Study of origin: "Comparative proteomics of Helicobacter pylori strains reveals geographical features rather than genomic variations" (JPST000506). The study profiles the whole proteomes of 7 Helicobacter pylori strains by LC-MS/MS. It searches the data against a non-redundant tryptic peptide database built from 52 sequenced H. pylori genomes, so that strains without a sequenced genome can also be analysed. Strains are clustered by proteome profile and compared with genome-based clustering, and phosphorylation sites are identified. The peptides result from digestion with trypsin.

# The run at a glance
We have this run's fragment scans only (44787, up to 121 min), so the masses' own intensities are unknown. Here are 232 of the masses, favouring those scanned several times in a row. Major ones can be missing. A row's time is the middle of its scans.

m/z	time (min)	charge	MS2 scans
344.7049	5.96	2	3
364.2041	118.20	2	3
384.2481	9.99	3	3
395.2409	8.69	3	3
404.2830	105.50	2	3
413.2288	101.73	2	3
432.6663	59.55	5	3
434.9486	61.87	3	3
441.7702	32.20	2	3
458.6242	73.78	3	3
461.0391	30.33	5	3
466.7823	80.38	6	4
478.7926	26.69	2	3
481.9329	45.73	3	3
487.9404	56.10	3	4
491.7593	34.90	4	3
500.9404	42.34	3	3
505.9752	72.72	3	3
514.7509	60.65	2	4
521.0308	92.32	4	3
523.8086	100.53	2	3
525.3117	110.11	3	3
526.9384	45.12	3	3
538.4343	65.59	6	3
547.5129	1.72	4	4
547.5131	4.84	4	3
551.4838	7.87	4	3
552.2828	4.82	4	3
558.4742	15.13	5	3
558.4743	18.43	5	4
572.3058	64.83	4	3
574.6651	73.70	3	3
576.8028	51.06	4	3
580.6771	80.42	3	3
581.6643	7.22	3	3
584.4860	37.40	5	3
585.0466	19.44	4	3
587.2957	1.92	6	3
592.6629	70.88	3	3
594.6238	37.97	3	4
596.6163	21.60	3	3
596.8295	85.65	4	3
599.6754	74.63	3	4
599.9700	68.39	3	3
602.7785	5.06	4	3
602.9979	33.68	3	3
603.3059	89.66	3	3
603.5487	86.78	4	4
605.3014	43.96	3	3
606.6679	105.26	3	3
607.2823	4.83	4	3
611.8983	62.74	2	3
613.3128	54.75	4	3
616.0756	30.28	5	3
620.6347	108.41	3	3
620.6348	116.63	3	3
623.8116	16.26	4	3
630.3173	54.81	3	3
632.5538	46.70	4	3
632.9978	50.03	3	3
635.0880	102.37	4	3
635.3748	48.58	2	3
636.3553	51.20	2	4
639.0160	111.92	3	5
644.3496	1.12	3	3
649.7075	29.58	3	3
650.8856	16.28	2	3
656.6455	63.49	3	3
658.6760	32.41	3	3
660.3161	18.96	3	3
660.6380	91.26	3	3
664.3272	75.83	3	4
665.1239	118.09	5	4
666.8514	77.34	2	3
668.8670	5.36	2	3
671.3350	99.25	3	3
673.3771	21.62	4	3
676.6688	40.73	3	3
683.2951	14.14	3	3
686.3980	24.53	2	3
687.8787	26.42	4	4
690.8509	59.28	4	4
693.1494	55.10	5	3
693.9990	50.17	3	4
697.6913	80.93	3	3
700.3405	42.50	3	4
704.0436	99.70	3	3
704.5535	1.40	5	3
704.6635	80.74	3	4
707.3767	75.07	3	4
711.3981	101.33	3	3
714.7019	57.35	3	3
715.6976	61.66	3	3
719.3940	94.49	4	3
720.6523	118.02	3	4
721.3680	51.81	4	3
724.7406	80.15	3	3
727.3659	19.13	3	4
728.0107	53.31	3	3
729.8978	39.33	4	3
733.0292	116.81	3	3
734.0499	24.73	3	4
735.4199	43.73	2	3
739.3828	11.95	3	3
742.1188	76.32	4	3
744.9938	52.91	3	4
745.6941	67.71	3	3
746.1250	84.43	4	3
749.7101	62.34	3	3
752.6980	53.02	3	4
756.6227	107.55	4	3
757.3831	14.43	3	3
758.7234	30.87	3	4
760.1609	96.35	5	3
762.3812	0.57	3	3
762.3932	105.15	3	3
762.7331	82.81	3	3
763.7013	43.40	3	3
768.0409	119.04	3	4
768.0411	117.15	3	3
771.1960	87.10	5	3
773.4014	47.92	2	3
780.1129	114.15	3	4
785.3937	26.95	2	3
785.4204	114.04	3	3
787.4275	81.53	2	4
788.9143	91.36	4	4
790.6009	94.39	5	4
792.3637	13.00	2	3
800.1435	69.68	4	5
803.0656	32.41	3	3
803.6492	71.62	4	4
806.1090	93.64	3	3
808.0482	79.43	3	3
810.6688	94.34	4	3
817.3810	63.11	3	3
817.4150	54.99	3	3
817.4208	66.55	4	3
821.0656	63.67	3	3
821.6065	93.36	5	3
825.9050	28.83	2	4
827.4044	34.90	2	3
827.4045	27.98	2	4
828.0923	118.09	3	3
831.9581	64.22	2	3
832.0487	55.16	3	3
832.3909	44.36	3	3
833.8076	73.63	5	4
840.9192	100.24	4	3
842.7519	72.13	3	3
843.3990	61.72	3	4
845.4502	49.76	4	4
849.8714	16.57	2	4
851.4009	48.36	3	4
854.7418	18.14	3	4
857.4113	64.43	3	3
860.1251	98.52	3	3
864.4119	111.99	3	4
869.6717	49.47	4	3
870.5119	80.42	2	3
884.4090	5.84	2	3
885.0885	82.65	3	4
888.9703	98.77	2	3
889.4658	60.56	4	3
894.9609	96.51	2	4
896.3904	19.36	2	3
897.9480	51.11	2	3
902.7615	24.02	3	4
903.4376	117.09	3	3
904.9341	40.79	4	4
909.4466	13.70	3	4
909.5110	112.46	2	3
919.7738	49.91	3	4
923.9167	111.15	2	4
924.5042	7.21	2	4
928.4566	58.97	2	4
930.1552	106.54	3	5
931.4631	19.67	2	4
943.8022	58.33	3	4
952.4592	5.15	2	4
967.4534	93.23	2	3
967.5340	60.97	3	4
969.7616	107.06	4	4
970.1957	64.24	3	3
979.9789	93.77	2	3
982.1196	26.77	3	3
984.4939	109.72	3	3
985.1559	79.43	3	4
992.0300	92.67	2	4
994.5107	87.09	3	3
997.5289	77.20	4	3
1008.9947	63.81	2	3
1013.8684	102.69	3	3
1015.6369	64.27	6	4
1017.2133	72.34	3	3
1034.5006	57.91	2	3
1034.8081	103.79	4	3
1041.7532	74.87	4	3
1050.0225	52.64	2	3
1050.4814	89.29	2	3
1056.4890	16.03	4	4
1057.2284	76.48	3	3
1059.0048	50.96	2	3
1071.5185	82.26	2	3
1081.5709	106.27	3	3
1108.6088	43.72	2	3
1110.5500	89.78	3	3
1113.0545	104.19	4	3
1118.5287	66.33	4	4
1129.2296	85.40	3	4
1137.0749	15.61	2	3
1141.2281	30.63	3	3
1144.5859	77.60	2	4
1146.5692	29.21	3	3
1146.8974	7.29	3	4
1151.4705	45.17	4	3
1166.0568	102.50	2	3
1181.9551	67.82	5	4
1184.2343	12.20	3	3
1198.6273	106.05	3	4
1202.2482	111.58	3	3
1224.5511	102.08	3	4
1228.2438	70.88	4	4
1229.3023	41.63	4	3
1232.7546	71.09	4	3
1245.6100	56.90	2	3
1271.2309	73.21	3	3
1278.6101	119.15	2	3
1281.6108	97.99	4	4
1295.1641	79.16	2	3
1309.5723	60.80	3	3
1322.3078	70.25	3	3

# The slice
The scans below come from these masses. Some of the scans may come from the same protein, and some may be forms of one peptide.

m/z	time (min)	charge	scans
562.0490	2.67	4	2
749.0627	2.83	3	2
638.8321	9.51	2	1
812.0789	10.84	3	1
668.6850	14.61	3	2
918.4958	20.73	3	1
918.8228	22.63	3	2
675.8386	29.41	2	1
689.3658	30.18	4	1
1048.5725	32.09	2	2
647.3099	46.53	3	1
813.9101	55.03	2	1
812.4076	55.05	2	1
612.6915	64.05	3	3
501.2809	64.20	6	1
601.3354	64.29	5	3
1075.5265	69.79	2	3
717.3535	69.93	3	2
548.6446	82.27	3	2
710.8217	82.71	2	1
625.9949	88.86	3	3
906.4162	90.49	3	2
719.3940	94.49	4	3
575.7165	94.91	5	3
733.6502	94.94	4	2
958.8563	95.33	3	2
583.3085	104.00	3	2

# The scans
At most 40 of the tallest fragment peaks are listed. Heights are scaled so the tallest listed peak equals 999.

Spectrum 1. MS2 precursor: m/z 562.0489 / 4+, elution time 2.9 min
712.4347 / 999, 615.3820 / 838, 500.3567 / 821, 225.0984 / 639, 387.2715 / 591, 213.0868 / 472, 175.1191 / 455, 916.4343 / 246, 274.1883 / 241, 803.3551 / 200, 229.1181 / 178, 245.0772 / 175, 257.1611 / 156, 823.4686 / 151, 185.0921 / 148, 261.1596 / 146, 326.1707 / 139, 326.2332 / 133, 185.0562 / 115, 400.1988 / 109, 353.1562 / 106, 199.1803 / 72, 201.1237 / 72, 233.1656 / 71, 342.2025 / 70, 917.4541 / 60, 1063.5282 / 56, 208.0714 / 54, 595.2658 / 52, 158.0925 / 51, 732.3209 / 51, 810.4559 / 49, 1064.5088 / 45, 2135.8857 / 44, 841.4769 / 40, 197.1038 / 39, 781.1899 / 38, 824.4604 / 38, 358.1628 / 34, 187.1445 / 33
Hits: {"SHQGANHAIFLLDEPDIIVR": "99%"}
From: Tryptophan--tRNA ligase (trpS, A0AAE7P6T2)
Peak identities: 158.0925: y1-NH3, 175.1191: y1, 185.0921: internal PD-CO, 197.1038: a2, 201.1237: internal LD-CO, 213.0868: internal PD, 225.0984: b2, 229.1181: internal LD, 233.1656: internal IF-CO, 245.0772: internal DE, 257.1611: y2-NH3, 261.1596: internal IF, 274.1883: y2, 326.1707: internal PDI, 342.2025: internal LLD, 353.1562: b3, 358.1628: internal LDE, 387.2715: y3, 500.3567: y4, 595.2658: b6, 615.3820: y5, 712.4347: y6, 732.3209: b7, 803.3551: b8, 823.4686: y7-H2O, 824.4604: y7-NH3, 841.4769: y7, 916.4343: b9

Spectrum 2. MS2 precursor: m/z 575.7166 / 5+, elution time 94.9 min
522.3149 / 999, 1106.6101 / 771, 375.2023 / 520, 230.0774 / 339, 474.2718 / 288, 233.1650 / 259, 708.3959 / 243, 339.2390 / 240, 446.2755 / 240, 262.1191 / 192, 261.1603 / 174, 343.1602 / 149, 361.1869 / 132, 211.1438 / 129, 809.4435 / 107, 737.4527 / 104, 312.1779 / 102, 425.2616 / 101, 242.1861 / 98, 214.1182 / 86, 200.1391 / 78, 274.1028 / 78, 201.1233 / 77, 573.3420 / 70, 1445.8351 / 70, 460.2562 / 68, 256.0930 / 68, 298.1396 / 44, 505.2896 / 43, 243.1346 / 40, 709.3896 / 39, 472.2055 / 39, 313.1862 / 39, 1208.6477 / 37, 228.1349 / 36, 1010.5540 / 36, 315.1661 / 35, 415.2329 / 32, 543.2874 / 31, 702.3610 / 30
Hits: {"IFNVVGESIDNLEPLKPSLTWPIHR": "90%"}
From: ATP synthase subunit beta (atpD, P55988)
Peak identities: 200.1391: internal NL-CO, 201.1233: internal SI, 211.1438: internal PL, 214.1182: internal NV, 228.1349: internal NL, 230.0774: internal DN, 233.1650: a2, 242.1861: internal LK, 243.1346: internal LE, 256.0930: internal GES-H2O, 261.1603: b2, 262.1191: internal FN, 274.1028: internal GES, 312.1779: y2, 313.1862: internal NVV, 339.2390: internal PLK, 343.1602: internal IDN, 361.1869: internal FNV, 375.2023: b3, 425.2616: y3, 446.2755: a4, 460.2562: internal FNVV, 472.2055: internal DNLE, 474.2718: b4, 522.3149: y4, 573.3420: b5, 708.3959: y5, 709.3896: y5 13C, 809.4435: y6, 1106.6101: y9

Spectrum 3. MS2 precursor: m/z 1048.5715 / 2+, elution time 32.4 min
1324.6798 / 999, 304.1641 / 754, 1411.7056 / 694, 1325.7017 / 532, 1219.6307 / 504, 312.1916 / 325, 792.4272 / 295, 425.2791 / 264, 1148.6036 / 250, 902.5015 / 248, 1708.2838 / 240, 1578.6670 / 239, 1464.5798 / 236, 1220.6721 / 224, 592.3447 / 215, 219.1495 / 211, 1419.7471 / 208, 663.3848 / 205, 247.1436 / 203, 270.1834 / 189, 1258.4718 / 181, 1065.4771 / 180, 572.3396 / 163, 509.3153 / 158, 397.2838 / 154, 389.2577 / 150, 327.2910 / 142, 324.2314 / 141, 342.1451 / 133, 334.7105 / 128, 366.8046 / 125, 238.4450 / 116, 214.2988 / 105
Hits: {"TPLLFISPGPGNPSSSGNLLK": "90%"}
From: Aminodeoxychorismate/anthranilate synthase component II (B0X64_03995, A0A2A6WNI2)
Peak identities: 312.1916: b3, 324.2314: internal PLL, 397.2838: a4, 425.2791: b4, 572.3396: b5, 902.5015: y9, 1324.6798: y14, 1325.7017: y14 13C, 1411.7056: y15

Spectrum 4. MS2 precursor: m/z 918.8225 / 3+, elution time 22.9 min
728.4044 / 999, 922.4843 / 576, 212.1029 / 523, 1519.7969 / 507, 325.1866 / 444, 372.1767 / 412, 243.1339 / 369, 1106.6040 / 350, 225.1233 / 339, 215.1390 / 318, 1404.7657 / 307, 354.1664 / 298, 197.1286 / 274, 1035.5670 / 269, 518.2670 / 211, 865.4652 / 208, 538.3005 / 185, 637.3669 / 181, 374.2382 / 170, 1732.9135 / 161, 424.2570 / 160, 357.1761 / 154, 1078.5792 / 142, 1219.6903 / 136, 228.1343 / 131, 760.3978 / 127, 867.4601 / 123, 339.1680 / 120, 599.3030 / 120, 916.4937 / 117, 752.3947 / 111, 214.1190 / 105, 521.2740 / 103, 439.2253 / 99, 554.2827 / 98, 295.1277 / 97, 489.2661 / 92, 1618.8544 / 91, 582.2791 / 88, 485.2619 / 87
Hits: {"ELELNPDIVNVNGGAIAIGHPIGASGAR": "90%"}
From: Acetyl-CoA C-acetyltransferase (EC547_00050, A0AB37V1Y6) (or a close relative)
Peak identities: 212.1029: internal NP, 214.1190: internal VN, 215.1390: a2, 225.1233: b2-H2O, 228.1343: internal LN, 243.1339: b2, 325.1866: internal LNP, 339.1680: internal ELN-H2O, 354.1664: b3-H2O, 357.1761: internal ELN, 372.1767: b3, 485.2619: b4, 518.2670: y6, 582.2791: b5-NH3, 599.3030: b5, 728.4044: y8, 865.4652: y9, 922.4843: y10, 1035.5670: y11, 1078.5792: y23^2, 1106.6040: y12, 1219.6903: y13, 1404.7657: y16

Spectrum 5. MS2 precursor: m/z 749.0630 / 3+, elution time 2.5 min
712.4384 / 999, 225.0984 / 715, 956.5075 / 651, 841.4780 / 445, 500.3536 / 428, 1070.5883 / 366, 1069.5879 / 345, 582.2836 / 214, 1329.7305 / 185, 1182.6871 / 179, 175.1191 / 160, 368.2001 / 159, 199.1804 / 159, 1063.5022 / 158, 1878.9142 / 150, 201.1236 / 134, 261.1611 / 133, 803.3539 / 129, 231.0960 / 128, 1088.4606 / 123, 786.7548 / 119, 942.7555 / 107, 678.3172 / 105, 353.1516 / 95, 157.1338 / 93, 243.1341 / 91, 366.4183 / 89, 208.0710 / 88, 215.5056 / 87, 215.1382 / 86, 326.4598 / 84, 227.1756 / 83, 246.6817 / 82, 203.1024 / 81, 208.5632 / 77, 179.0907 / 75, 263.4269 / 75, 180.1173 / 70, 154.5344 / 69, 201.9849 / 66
Same neutral mass as scan 1, at another charge and at about the same time. The peaks in common include that scan's b2, b3, b8, y1, y4, y6 and y7.
Hits: {"SHQGANHAIFLLDEPDIIVR": "99%"}
From: Tryptophan--tRNA ligase (trpS, A0AAE7P6T2)
Peak identities: 175.1191: y1, 199.1804: internal LL-CO, 225.0984: b2, 227.1756: internal LL, 261.1611: internal IF, 353.1516: b3, 500.3536: y4, 712.4384: y6, 803.3539: b8, 841.4780: y7, 956.5075: y8, 1063.5022: b10, 1069.5879: y9, 1070.5883: y19-H2O^2, 1182.6871: y10, 1329.7305: y11

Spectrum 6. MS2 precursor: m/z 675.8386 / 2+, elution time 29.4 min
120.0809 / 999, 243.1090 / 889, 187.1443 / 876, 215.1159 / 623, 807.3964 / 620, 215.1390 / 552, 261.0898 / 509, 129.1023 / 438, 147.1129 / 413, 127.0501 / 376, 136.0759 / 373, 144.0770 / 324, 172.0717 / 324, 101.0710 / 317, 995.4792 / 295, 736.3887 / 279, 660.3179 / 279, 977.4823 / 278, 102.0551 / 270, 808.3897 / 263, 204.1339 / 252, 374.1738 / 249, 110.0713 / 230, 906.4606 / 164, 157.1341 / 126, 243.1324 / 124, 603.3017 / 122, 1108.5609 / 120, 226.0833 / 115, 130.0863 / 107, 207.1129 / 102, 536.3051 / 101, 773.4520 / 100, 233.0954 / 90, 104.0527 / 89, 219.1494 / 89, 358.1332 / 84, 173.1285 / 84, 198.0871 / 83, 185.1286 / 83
Hits: {"MEIAVFGGGAWGR": "90%"}
From: Glycerol-3-phosphate dehydrogenase [NAD(P)+] (gpsA, O25614)
Peak identities: 102.0551: Imm-E, 104.0527: Imm-M, 120.0809: Imm-F, 172.0717: internal GGG, 215.1159: y2-NH3, 233.0954: a2, 243.1090: internal GGGA, 261.0898: b2, 374.1738: b3, 603.3017: y6, 660.3179: y7, 807.3964: y8, 808.3897: y8 13C, 906.4606: y9, 977.4823: y10

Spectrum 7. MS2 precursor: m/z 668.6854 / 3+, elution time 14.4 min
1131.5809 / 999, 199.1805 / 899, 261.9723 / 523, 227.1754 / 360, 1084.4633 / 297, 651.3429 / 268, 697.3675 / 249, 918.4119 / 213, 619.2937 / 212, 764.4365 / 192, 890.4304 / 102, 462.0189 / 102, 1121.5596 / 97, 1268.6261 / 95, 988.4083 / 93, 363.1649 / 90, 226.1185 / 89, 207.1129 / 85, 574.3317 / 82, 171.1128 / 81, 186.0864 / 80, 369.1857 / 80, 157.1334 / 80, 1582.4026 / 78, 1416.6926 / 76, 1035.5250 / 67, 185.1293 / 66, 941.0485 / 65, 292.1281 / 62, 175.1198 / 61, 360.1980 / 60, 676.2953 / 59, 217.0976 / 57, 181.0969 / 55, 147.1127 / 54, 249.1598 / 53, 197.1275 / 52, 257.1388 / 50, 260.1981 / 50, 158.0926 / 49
Hits: {"ILAYQFHPESIMTLQGR": "90%"}
From: Aminodeoxychorismate/anthranilate synthase component II (B0X64_03995, A0A2A6WNI2)
Peak identities: 157.1334: internal LA-CO, 158.0926: y1-NH3, 175.1198: y1, 185.1293: internal LA, 186.0864: internal QG, 199.1805: a2, 227.1754: b2, 292.1281: internal YQ, 360.1980: y3, 363.1649: internal AYQ, 574.3317: y5, 1131.5809: y10, 1268.6261: y11

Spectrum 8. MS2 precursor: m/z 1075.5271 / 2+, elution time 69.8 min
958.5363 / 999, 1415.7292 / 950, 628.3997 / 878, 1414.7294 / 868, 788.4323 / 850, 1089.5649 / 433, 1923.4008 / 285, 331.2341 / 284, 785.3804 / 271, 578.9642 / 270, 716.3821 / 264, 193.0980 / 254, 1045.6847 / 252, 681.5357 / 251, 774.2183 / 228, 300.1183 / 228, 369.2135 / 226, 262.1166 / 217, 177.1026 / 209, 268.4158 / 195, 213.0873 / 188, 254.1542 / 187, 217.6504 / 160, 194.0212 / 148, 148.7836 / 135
Hits: {"GFGLGGC[+57.0215]SPDIMGIC[+57.0215]PSIAIK": "90%"}
From: Acetyl-CoA C-acetyltransferase (EC547_00050, A0AB37V1Y6)
Peak identities: 177.1026: a2, 213.0873: internal PD, 262.1166: b3, 300.1183: internal SPD, 331.2341: y3, 369.2135: internal PSIA, 628.3997: y6, 788.4323: y7, 958.5363: y9, 1089.5649: y10, 1414.7294: y13, 1415.7292: y13 13C

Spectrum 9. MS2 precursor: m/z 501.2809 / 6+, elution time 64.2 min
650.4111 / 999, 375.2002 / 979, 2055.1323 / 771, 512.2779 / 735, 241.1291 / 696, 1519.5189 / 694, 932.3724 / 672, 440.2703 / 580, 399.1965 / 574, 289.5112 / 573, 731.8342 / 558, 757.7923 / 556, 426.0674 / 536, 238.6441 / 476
Relative to scan 2, the neutral mass is about 128.10 Da heavier. The peaks in common include that scan's b3. Moved by the same mass: that scan's y2 to 440.2703 (y3 here), y4 to 650.4111 (y5 here).
Hits: {"IFNVVGESIDNLEPLKPSLTWPIHRK": "60%"}
From: ATP synthase subunit beta (atpD, P55988), if the peptide is right
Peak identities: 375.2002: b3, 440.2703: y3, 650.4111: y5

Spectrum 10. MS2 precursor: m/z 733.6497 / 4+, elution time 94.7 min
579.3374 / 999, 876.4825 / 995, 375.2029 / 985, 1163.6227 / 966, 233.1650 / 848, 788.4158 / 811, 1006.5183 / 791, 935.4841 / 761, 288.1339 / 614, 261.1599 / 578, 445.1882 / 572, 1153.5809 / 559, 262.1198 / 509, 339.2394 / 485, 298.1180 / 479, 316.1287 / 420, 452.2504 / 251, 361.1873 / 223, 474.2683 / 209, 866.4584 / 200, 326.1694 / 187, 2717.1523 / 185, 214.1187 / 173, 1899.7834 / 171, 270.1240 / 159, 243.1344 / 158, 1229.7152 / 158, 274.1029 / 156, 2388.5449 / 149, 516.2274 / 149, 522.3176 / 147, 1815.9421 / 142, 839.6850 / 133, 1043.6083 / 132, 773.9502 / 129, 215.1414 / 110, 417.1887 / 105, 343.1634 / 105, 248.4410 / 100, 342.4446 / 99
Hits: {"IFNVVGESIDNLEPLKPSLTWPIH[+57.0215]R": "35%"}
From: ATP synthase subunit beta (atpD, P55988), if the peptide is right
Peak identities: 233.1650: a2, 261.1599: b2, 274.1029: internal GES, 339.2394: internal PLK, 343.1634: internal IDN, 361.1873: internal FNV, 375.2029: b3, 445.1882: internal ESID, 474.2683: b4, 579.3374: y4, 866.4584: y6, 876.4825: b16-NH3^2, 1043.6083: y17^2, 1163.6227: y9

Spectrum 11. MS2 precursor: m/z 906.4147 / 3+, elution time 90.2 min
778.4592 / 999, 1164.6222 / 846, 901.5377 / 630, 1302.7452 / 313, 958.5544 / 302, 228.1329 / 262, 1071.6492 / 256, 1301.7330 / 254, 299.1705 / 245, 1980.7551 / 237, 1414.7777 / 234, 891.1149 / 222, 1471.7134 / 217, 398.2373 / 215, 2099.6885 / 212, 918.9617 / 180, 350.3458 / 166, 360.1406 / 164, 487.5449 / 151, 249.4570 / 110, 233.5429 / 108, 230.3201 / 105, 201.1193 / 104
Hits: no confident match

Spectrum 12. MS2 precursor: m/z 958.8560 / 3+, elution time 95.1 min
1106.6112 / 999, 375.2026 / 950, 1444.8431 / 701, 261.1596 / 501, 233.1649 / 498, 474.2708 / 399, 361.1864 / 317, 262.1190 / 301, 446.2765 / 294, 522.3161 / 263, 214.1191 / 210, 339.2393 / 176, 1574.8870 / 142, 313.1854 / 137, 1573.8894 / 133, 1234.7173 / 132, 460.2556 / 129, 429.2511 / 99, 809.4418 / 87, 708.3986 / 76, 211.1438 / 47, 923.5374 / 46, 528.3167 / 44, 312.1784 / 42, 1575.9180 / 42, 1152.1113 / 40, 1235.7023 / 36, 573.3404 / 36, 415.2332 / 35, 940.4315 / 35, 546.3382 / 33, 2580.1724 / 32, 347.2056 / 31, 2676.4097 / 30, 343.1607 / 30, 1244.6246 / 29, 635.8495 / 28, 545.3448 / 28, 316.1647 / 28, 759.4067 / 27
Same neutral mass as scan 2, at another charge and at about the same time. The peaks in common include scan 2's b3, b4, b5, y2, y4, y5, y6 and y9.
Hits: {"IFNVVGESIDNLEPLKPSLTWPIHR": "99%"}
From: ATP synthase subunit beta (atpD, P55988)
Peak identities: 211.1438: internal PL, 214.1191: internal NV, 233.1649: a2, 261.1596: b2, 262.1190: internal FN, 312.1784: y2, 313.1854: internal NVV, 339.2393: internal PLK, 343.1607: internal IDN, 347.2056: a3, 361.1864: internal FNV, 375.2026: b3, 446.2765: a4, 460.2556: internal FNVV, 474.2708: b4, 522.3161: y4, 545.3448: a5, 573.3404: b5, 708.3986: y5, 759.4067: b7, 809.4418: y6, 1106.6112: y9, 1234.7173: y10, 1235.7023: y10 13C, 1444.8431: y12, 1573.8894: y13, 1574.8870: y13 13C

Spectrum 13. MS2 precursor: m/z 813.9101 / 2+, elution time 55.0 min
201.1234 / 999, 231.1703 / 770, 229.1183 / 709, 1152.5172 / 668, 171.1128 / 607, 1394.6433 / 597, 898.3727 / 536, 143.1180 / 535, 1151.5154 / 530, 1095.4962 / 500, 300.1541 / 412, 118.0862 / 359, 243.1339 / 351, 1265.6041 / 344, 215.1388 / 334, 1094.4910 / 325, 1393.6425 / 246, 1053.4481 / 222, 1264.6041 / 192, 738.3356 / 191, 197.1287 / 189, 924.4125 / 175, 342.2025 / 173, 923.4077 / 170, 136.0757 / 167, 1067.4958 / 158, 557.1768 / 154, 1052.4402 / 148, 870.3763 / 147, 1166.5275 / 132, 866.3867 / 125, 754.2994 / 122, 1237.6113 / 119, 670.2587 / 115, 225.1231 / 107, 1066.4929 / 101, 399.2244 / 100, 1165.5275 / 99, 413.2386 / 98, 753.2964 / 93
Hits: {"DILGSDHC[+57.0215]PVGLELV as its M+3 isotope": "99%"}
From: Exodeoxyribonuclease III (B0X64_07715, A0A4Y4UFV8)
Peak identities: 118.0862: y1, 143.1180: internal LG-CO, 171.1128: internal LG, 197.1287: internal PV, 201.1234: a2, 215.1388: internal LE-CO, 225.1231: internal LE-H2O, 229.1183: b2, 231.1703: y2, 243.1339: internal LE, 300.1541: internal GLE, 342.2025: b3, 399.2244: b4, 413.2386: internal GLEL, 738.3356: b7, 870.3763: a8, 898.3727: b8, 1066.4929: a10, 1067.4958: a10 13C, 1094.4910: b10, 1095.4962: b10 13C, 1151.5154: b11, 1152.5172: b11 13C, 1264.6041: b12, 1265.6041: b12 13C, 1393.6425: b13, 1394.6433: b13 13C

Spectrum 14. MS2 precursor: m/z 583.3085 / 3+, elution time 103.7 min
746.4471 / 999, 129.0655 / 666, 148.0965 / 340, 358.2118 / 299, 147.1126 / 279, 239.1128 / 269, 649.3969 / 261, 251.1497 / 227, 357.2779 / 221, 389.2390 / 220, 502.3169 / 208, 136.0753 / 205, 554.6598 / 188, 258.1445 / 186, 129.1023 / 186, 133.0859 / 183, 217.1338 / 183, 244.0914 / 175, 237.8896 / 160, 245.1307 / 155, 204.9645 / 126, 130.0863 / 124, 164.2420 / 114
Hits: {"GADMIHTYLPFLLEK": "99%"}
From: Glycosyltransferase family 4 protein (C2842_02185, A0AAC8SAL9)
Peak identities: 129.0655: b2, 129.1023: y1-H2O, 130.0863: y1-NH3, 136.0753: Imm-Y, 147.1126: y1, 217.1338: internal MI-CO, 239.1128: internal HT, 244.0914: b3, 245.1307: internal MI, 251.1497: internal IH, 258.1445: y2-H2O, 358.2118: internal LPF, 389.2390: y3, 502.3169: y4, 649.3969: y5, 746.4471: y6

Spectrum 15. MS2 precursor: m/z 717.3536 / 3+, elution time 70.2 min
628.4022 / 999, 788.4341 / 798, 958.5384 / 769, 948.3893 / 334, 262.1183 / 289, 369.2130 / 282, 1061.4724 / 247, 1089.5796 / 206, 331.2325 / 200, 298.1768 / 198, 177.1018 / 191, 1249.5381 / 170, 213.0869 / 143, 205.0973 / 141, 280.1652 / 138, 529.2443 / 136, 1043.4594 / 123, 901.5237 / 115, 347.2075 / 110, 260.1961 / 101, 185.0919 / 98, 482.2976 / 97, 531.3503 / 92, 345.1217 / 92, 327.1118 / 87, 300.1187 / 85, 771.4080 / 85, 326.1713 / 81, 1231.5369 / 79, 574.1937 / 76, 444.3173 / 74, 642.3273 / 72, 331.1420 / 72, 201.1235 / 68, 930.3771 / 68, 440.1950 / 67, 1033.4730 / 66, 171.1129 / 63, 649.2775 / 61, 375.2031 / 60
The same neutral mass as scan 8, in a different charge state and at about the same time. Shared peaks include that scan's b3, y3, y6, y7, y9 and y10.
Hits: {"GFGLGGC[+57.0215]SPDIMGIC[+57.0215]PSIAIK": "99%"}
From: Acetyl-CoA C-acetyltransferase (EC547_00050, A0AB37V1Y6)
Peak identities: 171.1129: internal GL, 177.1018: a2, 185.0919: internal SP, 201.1235: internal SI, 205.0973: b2, 213.0869: internal PD, 260.1961: y2, 262.1183: b3, 280.1652: internal PSI-H2O, 298.1768: internal PSI, 300.1187: internal SPD, 326.1713: internal PDI, 327.1118: internal C[+57.0215]SP-H2O, 331.1420: internal GIC[+57.0215], 331.2325: y3, 345.1217: internal C[+57.0215]SP, 347.2075: a4, 369.2130: internal PSIA, 375.2031: b4, 444.3173: y4, 482.2976: internal PSIAI, 531.3503: y5, 628.4022: y6, 649.2775: b7, 771.4080: y7-NH3, 788.4341: y7, 901.5237: y8, 930.3771: b10-H2O, 948.3893: b10, 958.5384: y9, 1033.4730: a11, 1043.4594: b11-H2O, 1061.4724: b11, 1089.5796: y10, 1249.5381: b13

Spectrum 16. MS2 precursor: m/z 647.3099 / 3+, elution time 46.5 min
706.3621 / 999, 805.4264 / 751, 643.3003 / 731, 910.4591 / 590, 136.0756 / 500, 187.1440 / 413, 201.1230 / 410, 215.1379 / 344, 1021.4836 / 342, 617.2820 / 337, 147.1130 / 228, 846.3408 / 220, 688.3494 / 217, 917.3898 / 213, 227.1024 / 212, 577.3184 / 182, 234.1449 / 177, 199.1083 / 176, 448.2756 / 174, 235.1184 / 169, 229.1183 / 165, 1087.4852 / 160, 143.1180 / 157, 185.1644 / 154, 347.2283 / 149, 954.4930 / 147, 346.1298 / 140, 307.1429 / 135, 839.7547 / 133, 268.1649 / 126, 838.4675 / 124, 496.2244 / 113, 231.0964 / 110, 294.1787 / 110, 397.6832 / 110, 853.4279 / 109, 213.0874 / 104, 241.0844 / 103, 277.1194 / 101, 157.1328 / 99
Hits: {"HPFNFPLGLANDYC[+57.0215]FK": "99%"}
From: Cytosine-specific methyltransferase (HPKE_12830, A0A7G1HNX1)
Peak identities: 136.0756: Imm-Y, 147.1130: y1, 235.1184: b2, 268.1649: internal PLG, 294.1787: y2, 496.2244: b4, 617.2820: y4, 643.3003: b5, 846.3408: y6, 853.4279: b7, 910.4591: b8, 917.3898: y7, 1087.4852: y9

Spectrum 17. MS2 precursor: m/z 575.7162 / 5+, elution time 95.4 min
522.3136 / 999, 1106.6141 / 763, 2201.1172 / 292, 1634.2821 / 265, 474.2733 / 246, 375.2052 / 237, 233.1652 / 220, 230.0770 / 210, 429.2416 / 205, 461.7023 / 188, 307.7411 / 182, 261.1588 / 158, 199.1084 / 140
Same neutral mass as scan 12, in a different charge state and at about the same time. Shared peaks include scan 12's b2, b3, b4, y4 and y9.
Hits: {"IFNVVGESIDNLEPLKPSLTWPIHR": "60%"}
From: ATP synthase subunit beta (atpD, P55988), if the peptide is right
Peak identities: 230.0770: internal DN, 233.1652: a2, 261.1588: b2, 375.2052: b3, 474.2733: b4, 522.3136: y4, 1106.6141: y9

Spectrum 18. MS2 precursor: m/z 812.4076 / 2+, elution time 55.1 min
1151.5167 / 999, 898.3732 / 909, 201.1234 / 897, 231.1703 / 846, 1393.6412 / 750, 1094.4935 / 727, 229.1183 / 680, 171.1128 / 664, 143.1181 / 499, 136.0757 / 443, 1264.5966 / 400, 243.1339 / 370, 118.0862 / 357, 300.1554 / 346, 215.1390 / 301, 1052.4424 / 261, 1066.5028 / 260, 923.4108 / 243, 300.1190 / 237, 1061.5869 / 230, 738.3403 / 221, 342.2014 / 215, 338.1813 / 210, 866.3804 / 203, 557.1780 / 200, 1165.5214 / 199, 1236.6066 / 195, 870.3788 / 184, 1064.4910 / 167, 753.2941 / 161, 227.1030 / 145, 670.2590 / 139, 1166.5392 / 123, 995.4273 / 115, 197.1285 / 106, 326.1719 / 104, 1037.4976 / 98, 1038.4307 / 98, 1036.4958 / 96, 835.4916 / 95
Hits: {"DILGSDHC[+57.0215]PVGLELV": "99%"}
From: Exodeoxyribonuclease III (B0X64_07715, A0A4Y4UFV8)
Peak identities: 118.0862: y1, 143.1181: internal LG-CO, 171.1128: internal LG, 197.1285: internal PV, 201.1234: a2, 215.1390: internal LE-CO, 229.1183: b2, 231.1703: y2, 243.1339: internal LE, 300.1554: internal GLE, 342.2014: b3, 738.3403: b7, 870.3788: a8, 898.3732: b8, 995.4273: b9, 1066.5028: a10, 1094.4935: b10, 1151.5167: b11, 1236.6066: a12, 1264.5966: b12, 1393.6412: b13

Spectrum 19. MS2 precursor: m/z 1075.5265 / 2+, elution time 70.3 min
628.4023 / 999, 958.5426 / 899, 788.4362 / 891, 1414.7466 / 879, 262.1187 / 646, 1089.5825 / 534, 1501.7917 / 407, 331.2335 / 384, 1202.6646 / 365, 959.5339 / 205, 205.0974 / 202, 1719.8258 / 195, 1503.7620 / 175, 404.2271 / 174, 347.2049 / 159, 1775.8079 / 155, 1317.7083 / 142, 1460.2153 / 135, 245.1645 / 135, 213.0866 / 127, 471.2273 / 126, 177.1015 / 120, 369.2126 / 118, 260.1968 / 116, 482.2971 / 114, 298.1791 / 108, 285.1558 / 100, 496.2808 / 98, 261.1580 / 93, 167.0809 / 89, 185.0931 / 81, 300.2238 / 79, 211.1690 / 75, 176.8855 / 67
The same neutral mass as scan 15, in a different charge state and at about the same time. The peaks in common include scan 15's b2, b3, y2, y3, y6, y7, y9 and y10.
Hits: {"GFGLGGC[+57.0215]SPDIMGIC[+57.0215]PSIAIK": "99%"}
From: Acetyl-CoA C-acetyltransferase (EC547_00050, A0AB37V1Y6)
Peak identities: 167.0809: internal SP-H2O, 177.1015: a2, 185.0931: internal SP, 205.0974: b2, 213.0866: internal PD, 260.1968: y2, 262.1187: b3, 285.1558: internal GLGG, 298.1791: internal PSI, 331.2335: y3, 369.2126: internal PSIA, 482.2971: internal PSIAI, 628.4023: y6, 788.4362: y7, 958.5426: y9, 959.5339: y9 13C, 1089.5825: y10, 1202.6646: y11, 1317.7083: y12, 1414.7466: y13, 1501.7917: y14

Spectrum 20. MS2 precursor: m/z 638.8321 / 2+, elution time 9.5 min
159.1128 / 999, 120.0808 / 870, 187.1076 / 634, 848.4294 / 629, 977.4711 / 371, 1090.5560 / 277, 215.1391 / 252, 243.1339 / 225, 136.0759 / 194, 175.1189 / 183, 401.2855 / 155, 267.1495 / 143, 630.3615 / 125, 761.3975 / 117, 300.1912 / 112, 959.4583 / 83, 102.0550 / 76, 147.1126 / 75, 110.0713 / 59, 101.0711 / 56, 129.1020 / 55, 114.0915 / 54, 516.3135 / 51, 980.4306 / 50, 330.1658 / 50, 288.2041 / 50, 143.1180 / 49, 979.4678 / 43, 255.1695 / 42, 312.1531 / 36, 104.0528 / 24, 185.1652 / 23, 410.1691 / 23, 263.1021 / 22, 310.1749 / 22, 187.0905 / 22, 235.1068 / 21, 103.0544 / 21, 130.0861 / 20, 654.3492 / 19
Hits: {"SVLESMNDLIR": "99%"}
From: Glycerol-3-phosphate dehydrogenase [NAD(P)+] (gpsA, O25614)
Peak identities: 102.0550: Imm-E, 104.0528: Imm-M, 159.1128: a2, 175.1189: y1, 187.1076: b2, 215.1391: internal LE-CO, 243.1339: internal LE, 288.2041: y2, 300.1912: b3, 312.1531: internal LES-H2O, 330.1658: internal LES, 401.2855: y3, 516.3135: y4, 630.3615: y5, 761.3975: y6, 848.4294: y7, 959.4583: y8-H2O, 977.4711: y8, 1090.5560: y9

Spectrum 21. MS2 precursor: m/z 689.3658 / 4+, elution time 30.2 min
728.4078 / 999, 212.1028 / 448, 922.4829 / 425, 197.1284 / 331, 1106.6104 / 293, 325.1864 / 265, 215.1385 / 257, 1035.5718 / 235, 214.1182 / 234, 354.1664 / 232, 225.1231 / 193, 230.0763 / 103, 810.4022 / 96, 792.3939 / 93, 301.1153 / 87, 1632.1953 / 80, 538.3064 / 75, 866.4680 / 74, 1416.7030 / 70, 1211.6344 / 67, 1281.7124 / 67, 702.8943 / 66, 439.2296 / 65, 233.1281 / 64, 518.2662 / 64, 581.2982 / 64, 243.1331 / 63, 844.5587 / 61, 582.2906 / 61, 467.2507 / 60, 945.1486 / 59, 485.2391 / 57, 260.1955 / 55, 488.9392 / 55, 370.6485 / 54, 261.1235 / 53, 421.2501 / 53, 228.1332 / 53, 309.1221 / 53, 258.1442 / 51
Same neutral mass as scan 4, at another charge, but 7 min later. The peaks in common include that scan's b2, y6, y8, y10, y11 and y12.
Hits: {"ELELNPDIVNVNGGAIAIGHPIGASGAR": "90%"}
From: Acetyl-CoA C-acetyltransferase (EC547_00050, A0AB37V1Y6) (or a close relative)
Peak identities: 212.1028: internal NP, 214.1182: internal VN, 215.1385: a2, 225.1231: b2-H2O, 228.1332: internal LN, 243.1331: b2, 325.1864: internal LNP, 354.1664: b3-H2O, 467.2507: b4-H2O, 518.2662: y6, 581.2982: b5-H2O, 582.2906: b5-NH3, 702.8943: y16^2, 728.4078: y8, 866.4680: y19^2, 922.4829: y10, 1035.5718: y11, 1106.6104: y12

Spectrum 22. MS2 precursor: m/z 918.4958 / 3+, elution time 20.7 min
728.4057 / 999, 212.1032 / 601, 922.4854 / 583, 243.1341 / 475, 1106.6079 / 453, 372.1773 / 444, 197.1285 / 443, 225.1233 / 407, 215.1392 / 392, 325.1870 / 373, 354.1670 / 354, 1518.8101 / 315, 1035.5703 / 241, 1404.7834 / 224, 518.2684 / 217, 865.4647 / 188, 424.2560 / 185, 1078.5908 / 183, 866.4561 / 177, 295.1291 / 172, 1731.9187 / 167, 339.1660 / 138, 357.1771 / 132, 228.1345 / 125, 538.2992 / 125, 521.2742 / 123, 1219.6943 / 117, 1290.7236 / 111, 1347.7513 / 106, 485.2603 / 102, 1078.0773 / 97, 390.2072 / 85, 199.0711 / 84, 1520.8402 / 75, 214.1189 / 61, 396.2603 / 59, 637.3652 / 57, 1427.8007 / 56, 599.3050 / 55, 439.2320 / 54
Hits: {"ELELNPNIVNVNGGAIAIGHPIGASGAR": "99%"}
From: Acetyl-CoA C-acetyltransferase (EC547_00050, A0AB37V1Y6)
Peak identities: 212.1032: internal NP, 214.1189: internal VN, 215.1392: a2, 225.1233: b2-H2O, 228.1345: internal LN, 243.1341: b2, 325.1870: internal LNP, 339.1660: internal ELN-H2O, 354.1670: b3-H2O, 357.1771: internal ELN, 372.1773: b3, 390.2072: y4, 424.2560: internal PNIV, 439.2320: internal LNPN, 485.2603: b4, 518.2684: y6, 538.2992: internal PNIVN, 599.3050: b5, 637.3652: internal PNIVNV, 728.4057: y8, 865.4647: y9, 866.4561: y9 13C, 922.4854: y10, 1035.5703: y11, 1106.6079: y12, 1219.6943: y13, 1290.7236: y14, 1347.7513: y15, 1404.7834: y16, 1518.8101: y17, 1731.9187: y19

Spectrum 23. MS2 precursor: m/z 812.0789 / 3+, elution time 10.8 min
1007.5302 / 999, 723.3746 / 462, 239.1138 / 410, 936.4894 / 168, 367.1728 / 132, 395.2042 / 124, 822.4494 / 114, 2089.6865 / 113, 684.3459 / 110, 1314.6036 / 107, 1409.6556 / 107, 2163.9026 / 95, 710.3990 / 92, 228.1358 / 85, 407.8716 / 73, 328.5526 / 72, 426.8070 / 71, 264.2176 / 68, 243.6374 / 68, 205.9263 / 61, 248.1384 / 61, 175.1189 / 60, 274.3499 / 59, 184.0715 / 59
Hits: {"THQFGIDSLSNNIANVNTLGYR": "90%"}
From: Flagellar hook protein FlgE (flgE_2, A0A238GVM7)
Peak identities: 175.1189: y1, 228.1358: internal NI, 239.1138: b2, 367.1728: b3, 395.2042: y3, 684.3459: b6, 723.3746: y6, 822.4494: y7, 936.4894: y8, 1007.5302: y9, 1314.6036: b12

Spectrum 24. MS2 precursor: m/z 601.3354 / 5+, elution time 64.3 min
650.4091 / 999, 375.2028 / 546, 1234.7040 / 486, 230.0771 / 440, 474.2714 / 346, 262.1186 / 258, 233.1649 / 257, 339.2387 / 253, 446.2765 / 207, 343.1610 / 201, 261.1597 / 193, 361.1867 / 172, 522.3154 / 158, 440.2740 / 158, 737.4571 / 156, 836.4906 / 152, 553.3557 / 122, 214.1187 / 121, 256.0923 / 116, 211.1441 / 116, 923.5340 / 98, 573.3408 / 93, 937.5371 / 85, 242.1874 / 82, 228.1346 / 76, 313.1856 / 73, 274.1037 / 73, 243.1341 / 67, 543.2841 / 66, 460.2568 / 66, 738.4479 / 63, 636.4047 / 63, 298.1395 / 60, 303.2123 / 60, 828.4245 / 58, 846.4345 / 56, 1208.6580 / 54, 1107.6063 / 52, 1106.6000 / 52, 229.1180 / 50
Relative to scan 2, this peptide measures about 128.09 Da heavier. The peaks in common include scan 2's b2, b3, b4 and b5. Moved by the same mass: scan 2's y2 to 440.2740 (y3 here), y3 to 553.3557 (y4 here), y4 to 650.4091 (y5 here), y5 to 836.4906 (y6 here), y6 to 937.5371 (y7 here).
Hits: {"IFNVVGESIDNLEPLKPSLTWPIHRK": "99%"}
From: ATP synthase subunit beta (atpD, P55988)
Peak identities: 211.1441: internal PL, 214.1187: internal NV, 228.1346: internal NL, 229.1180: internal ID, 230.0771: internal DN, 233.1649: a2, 242.1874: internal LK, 243.1341: internal LE, 256.0923: internal GES-H2O, 261.1597: b2, 262.1186: internal FN, 274.1037: internal GES, 303.2123: y2, 313.1856: y7^3, 339.2387: internal PLK, 343.1610: internal IDN, 361.1867: internal FNV, 375.2028: b3, 440.2740: y3, 446.2765: a4, 460.2568: internal FNVV, 474.2714: b4, 553.3557: y4, 573.3408: b5, 636.4047: internal PLKPSL, 650.4091: y5, 738.4479: y12^2, 828.4245: b8-H2O, 836.4906: y6, 846.4345: b8, 937.5371: y7, 1234.7040: y10

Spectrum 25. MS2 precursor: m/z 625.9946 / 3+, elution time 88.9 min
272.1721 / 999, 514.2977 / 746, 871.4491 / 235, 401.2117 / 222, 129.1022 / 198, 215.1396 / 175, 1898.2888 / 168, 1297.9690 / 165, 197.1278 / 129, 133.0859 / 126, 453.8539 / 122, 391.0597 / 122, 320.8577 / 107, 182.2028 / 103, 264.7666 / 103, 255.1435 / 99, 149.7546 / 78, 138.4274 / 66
Hits: {"LTTQIAETFDEIIEPR": "90%"}
From: GTP cyclohydrolase 1 (folE, A0AB37UZM5)
Peak identities: 197.1278: b2-H2O, 215.1396: b2, 255.1435: y2-NH3, 272.1721: y2, 401.2117: y3, 514.2977: y4, 871.4491: y7

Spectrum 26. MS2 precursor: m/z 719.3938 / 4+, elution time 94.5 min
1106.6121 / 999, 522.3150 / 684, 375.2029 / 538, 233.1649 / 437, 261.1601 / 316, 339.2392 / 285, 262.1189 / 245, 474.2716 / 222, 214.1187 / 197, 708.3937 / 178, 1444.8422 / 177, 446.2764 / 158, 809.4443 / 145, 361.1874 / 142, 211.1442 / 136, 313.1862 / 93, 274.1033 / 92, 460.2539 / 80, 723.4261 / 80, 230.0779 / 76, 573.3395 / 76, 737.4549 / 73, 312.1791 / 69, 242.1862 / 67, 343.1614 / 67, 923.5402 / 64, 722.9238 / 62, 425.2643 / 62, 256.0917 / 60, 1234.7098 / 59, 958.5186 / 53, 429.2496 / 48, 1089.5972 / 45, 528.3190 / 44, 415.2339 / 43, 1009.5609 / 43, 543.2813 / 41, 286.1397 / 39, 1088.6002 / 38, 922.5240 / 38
Same neutral mass as scan 12, at another charge. Recurring here: that scan's b5, y2, y4, y5, y6, y9, y10 and y12.
Hits: {"IFNVVGESIDNLEPLKPSLTWPIHR": "99%"}
From: ATP synthase subunit beta (atpD, P55988)
Peak identities: 211.1442: internal PL, 214.1187: internal NV, 230.0779: internal DN, 233.1649: a2, 242.1862: internal LK, 256.0917: internal GES-H2O, 261.1601: b2, 262.1189: internal FN, 274.1033: internal GES, 286.1397: internal VGE, 312.1791: y2, 313.1862: internal NVV, 339.2392: internal PLK, 343.1614: internal IDN, 361.1874: internal FNV, 375.2029: b3, 425.2643: y3, 446.2764: a4, 460.2539: internal FNVV, 474.2716: b4, 522.3150: y4, 573.3395: b5, 708.3937: y5, 722.9238: y12^2, 723.4261: y12^2 13C, 809.4443: y6, 922.5240: y7, 958.5186: y16^2, 1009.5609: y8, 1088.6002: y9-H2O, 1089.5972: y9-NH3, 1106.6121: y9, 1234.7098: y10, 1444.8422: y12

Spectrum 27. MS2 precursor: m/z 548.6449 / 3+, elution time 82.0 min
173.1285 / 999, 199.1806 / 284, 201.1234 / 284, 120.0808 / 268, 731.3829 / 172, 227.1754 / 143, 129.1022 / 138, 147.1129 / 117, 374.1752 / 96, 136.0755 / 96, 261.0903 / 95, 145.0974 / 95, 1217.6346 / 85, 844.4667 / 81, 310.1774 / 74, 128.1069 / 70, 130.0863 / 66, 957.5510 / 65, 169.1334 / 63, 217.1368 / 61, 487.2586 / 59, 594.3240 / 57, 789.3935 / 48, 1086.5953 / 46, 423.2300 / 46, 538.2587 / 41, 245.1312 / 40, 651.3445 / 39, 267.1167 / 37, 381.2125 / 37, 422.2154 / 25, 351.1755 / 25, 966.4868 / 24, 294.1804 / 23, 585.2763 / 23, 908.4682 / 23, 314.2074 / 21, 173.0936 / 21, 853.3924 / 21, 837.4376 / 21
Hits: {"TVIIMELIHNVAYK": "99%"}
From: ATP synthase subunit beta (atpD, P55988)
Peak identities: 129.1022: y1-H2O, 130.0863: y1-NH3, 136.0755: Imm-Y, 147.1129: y1, 173.1285: a2, 199.1806: internal II-CO, 201.1234: b2, 217.1368: internal IM-CO, 227.1754: internal II, 245.1312: internal IM, 261.0903: internal ME, 310.1774: y2, 314.2074: b3, 351.1755: internal HNV, 374.1752: internal IME, 381.2125: y3, 422.2154: internal HNVA, 487.2586: internal IIME, 594.3240: y5, 731.3829: y6, 844.4667: y7, 957.5510: y8, 1086.5953: y9, 1217.6346: y10

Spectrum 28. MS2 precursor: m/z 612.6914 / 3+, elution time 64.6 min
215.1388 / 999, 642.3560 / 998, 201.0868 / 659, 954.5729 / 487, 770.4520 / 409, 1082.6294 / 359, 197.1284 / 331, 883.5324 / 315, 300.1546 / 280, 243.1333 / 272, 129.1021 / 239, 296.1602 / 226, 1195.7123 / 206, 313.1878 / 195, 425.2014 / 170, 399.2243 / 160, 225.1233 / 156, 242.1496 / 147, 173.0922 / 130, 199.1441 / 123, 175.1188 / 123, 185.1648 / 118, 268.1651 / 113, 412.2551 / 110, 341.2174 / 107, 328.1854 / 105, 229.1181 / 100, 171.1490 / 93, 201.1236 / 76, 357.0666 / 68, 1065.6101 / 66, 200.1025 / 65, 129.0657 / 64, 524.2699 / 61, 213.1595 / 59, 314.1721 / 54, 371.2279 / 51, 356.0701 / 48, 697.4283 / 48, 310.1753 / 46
Hits: {"ELAEVVIQALKPIQER": "99%"}
From: Tryptophan--tRNA ligase (trpS, A0AAE7P6T2)
Peak identities: 171.1490: internal VV-CO, 173.0922: internal AE-CO, 175.1188: y1, 185.1648: internal VI-CO, 199.1441: internal VV, 200.1025: internal QA, 201.0868: internal AE, 201.1236: internal EV-CO, 213.1595: internal VI, 215.1388: a2, 225.1233: b2-H2O, 229.1181: internal EV, 242.1496: internal IQ, 243.1333: b2, 296.1602: b3-H2O, 300.1546: internal AEV, 310.1753: internal EVV-H2O, 313.1878: internal IQA, 314.1721: b3, 328.1854: internal EVV, 341.2174: internal VIQ, 399.2243: internal AEVV, 412.2551: internal VIQA, 425.2014: b4-H2O, 524.2699: b5-H2O, 642.3560: y5, 697.4283: y12^2, 770.4520: y6, 883.5324: y7, 954.5729: y8, 1065.6101: y9-NH3, 1082.6294: y9, 1195.7123: y10

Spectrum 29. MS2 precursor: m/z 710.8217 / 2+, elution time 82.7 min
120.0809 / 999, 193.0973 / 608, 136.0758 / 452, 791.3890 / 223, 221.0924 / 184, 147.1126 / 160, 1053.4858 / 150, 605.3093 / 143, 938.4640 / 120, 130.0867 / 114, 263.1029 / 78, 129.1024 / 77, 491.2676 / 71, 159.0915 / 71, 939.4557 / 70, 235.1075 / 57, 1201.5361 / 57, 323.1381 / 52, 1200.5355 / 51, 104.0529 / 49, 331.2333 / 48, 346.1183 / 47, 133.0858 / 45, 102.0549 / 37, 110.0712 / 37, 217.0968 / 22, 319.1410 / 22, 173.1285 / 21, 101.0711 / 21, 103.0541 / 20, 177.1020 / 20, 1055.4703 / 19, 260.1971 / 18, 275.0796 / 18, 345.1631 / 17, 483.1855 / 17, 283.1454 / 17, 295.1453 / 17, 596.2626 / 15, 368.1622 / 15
Hits: {"GYFDFWNC[+57.0215]AIK": "99%"}
From: Exodeoxyribonuclease III (B0X64_07715, A0A4Y4UFV8)
Peak identities: 120.0809: Imm-F, 129.1024: y1-H2O, 130.0867: y1-NH3, 136.0758: Imm-Y, 147.1126: y1, 159.0915: Imm-W, 193.0973: a2, 221.0924: b2, 235.1075: internal FD-CO, 260.1971: y2, 263.1029: internal FD, 275.0796: internal NC[+57.0215], 331.2333: y3, 345.1631: internal C[+57.0215]AI, 346.1183: internal NC[+57.0215]A, 368.1622: b3, 483.1855: b4, 491.2676: y4, 605.3093: y5, 791.3890: y6, 938.4640: y7, 939.4557: y7 13C, 1053.4858: y8, 1200.5355: y9, 1201.5361: y9 13C

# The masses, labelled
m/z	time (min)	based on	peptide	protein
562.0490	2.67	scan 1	SHQGANHAIFLLDEPDIIVR	trpS
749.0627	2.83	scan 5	SHQGANHAIFLLDEPDIIVR	trpS
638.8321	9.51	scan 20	SVLESMNDLIR	gpsA
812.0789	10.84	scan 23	THQFGIDSLSNNIANVNTLGYR	Flagellar hook protein FlgE (A0A238GVM7)
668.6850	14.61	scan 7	ILAYQFHPESIMTLQGR	Aminodeoxychorismate/anthranilate synthase component II (A0A2A6WNI2)
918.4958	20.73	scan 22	ELELNPNIVNVNGGAIAIGHPIGASGAR	Acetyl-CoA C-acetyltransferase (A0AB37V1Y6)
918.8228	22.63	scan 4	ELELNPDIVNVNGGAIAIGHPIGASGAR	Acetyl-CoA C-acetyltransferase (A0AB37V1Y6) (or a close relative)
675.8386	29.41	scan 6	MEIAVFGGGAWGR	gpsA
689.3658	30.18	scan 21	ELELNPDIVNVNGGAIAIGHPIGASGAR	Acetyl-CoA C-acetyltransferase (A0AB37V1Y6) (or a close relative)
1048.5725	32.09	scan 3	TPLLFISPGPGNPSSSGNLLK	Aminodeoxychorismate/anthranilate synthase component II (A0A2A6WNI2)
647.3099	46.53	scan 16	HPFNFPLGLANDYC[+57.0215]FK	Cytosine-specific methyltransferase (A0A7G1HNX1)
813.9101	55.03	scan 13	DILGSDHC[+57.0215]PVGLELV as its M+3 isotope	Exodeoxyribonuclease III (A0A4Y4UFV8)
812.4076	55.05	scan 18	DILGSDHC[+57.0215]PVGLELV	Exodeoxyribonuclease III (A0A4Y4UFV8)
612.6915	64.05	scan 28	ELAEVVIQALKPIQER	trpS
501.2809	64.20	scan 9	IFNVVGESIDNLEPLKPSLTWPIHRK (uncertain)	atpD, if the peptide is right
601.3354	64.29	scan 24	IFNVVGESIDNLEPLKPSLTWPIHRK	atpD
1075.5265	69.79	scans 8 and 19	GFGLGGC[+57.0215]SPDIMGIC[+57.0215]PSIAIK	Acetyl-CoA C-acetyltransferase (A0AB37V1Y6)
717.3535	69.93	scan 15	GFGLGGC[+57.0215]SPDIMGIC[+57.0215]PSIAIK	Acetyl-CoA C-acetyltransferase (A0AB37V1Y6)
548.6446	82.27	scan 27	TVIIMELIHNVAYK	atpD
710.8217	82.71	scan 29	GYFDFWNC[+57.0215]AIK	Exodeoxyribonuclease III (A0A4Y4UFV8)
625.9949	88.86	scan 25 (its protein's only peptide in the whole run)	LTTQIAETFDEIIEPR	folE (rests on one peptide)
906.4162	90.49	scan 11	unknown	-
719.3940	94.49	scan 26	IFNVVGESIDNLEPLKPSLTWPIHR	atpD
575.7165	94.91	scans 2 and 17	IFNVVGESIDNLEPLKPSLTWPIHR	atpD
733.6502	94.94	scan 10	IFNVVGESIDNLEPLKPSLTWPIH[+57.0215]R (only a guess)	atpD, if the peptide is right
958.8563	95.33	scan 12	IFNVVGESIDNLEPLKPSLTWPIHR	atpD
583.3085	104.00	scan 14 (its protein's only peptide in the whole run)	GADMIHTYLPFLLEK	Glycosyltransferase family 4 protein (A0AAC8SAL9) (rests on one peptide)

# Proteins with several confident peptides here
- Scans 1, 5 and 28: 2 peptides of Tryptophan--tRNA ligase (trpS, A0AAE7P6T2). These scans cover residues 199-218 and 273-288 of its 326 residues.
- Scans 2, 12, 24, 26 and 27: 3 peptides of ATP synthase subunit beta (atpD, P55988). These scans cover residues 93-118 and 162-175 of its 469 residues. Scans 9, 10 and 17 may belong here too.
- Scans 3 and 7: 2 peptides of Aminodeoxychorismate/anthranilate synthase component II (B0X64_03995, A0A2A6WNI2). These scans cover residues 49-69 and 164-180 of its 194 residues.
- Scans 4, 8, 15, 19, 21 and 22: 3 peptides of Acetyl-CoA C-acetyltransferase (EC547_00050, A0AB37V1Y6). These scans cover residues 276-296 and 328-355 of its 391 residues. 1 of the peptides could also come from a close relative.
- Scans 6 and 20: 2 peptides of Glycerol-3-phosphate dehydrogenase [NAD(P)+] (gpsA, O25614). These scans cover residues 1-13 and 300-310 of its 312 residues.
- Scans 13, 18 and 29: 2 peptides of Exodeoxyribonuclease III (B0X64_07715, A0A4Y4UFV8). These scans cover residues 49-59 and 236-250 of its 250 residues.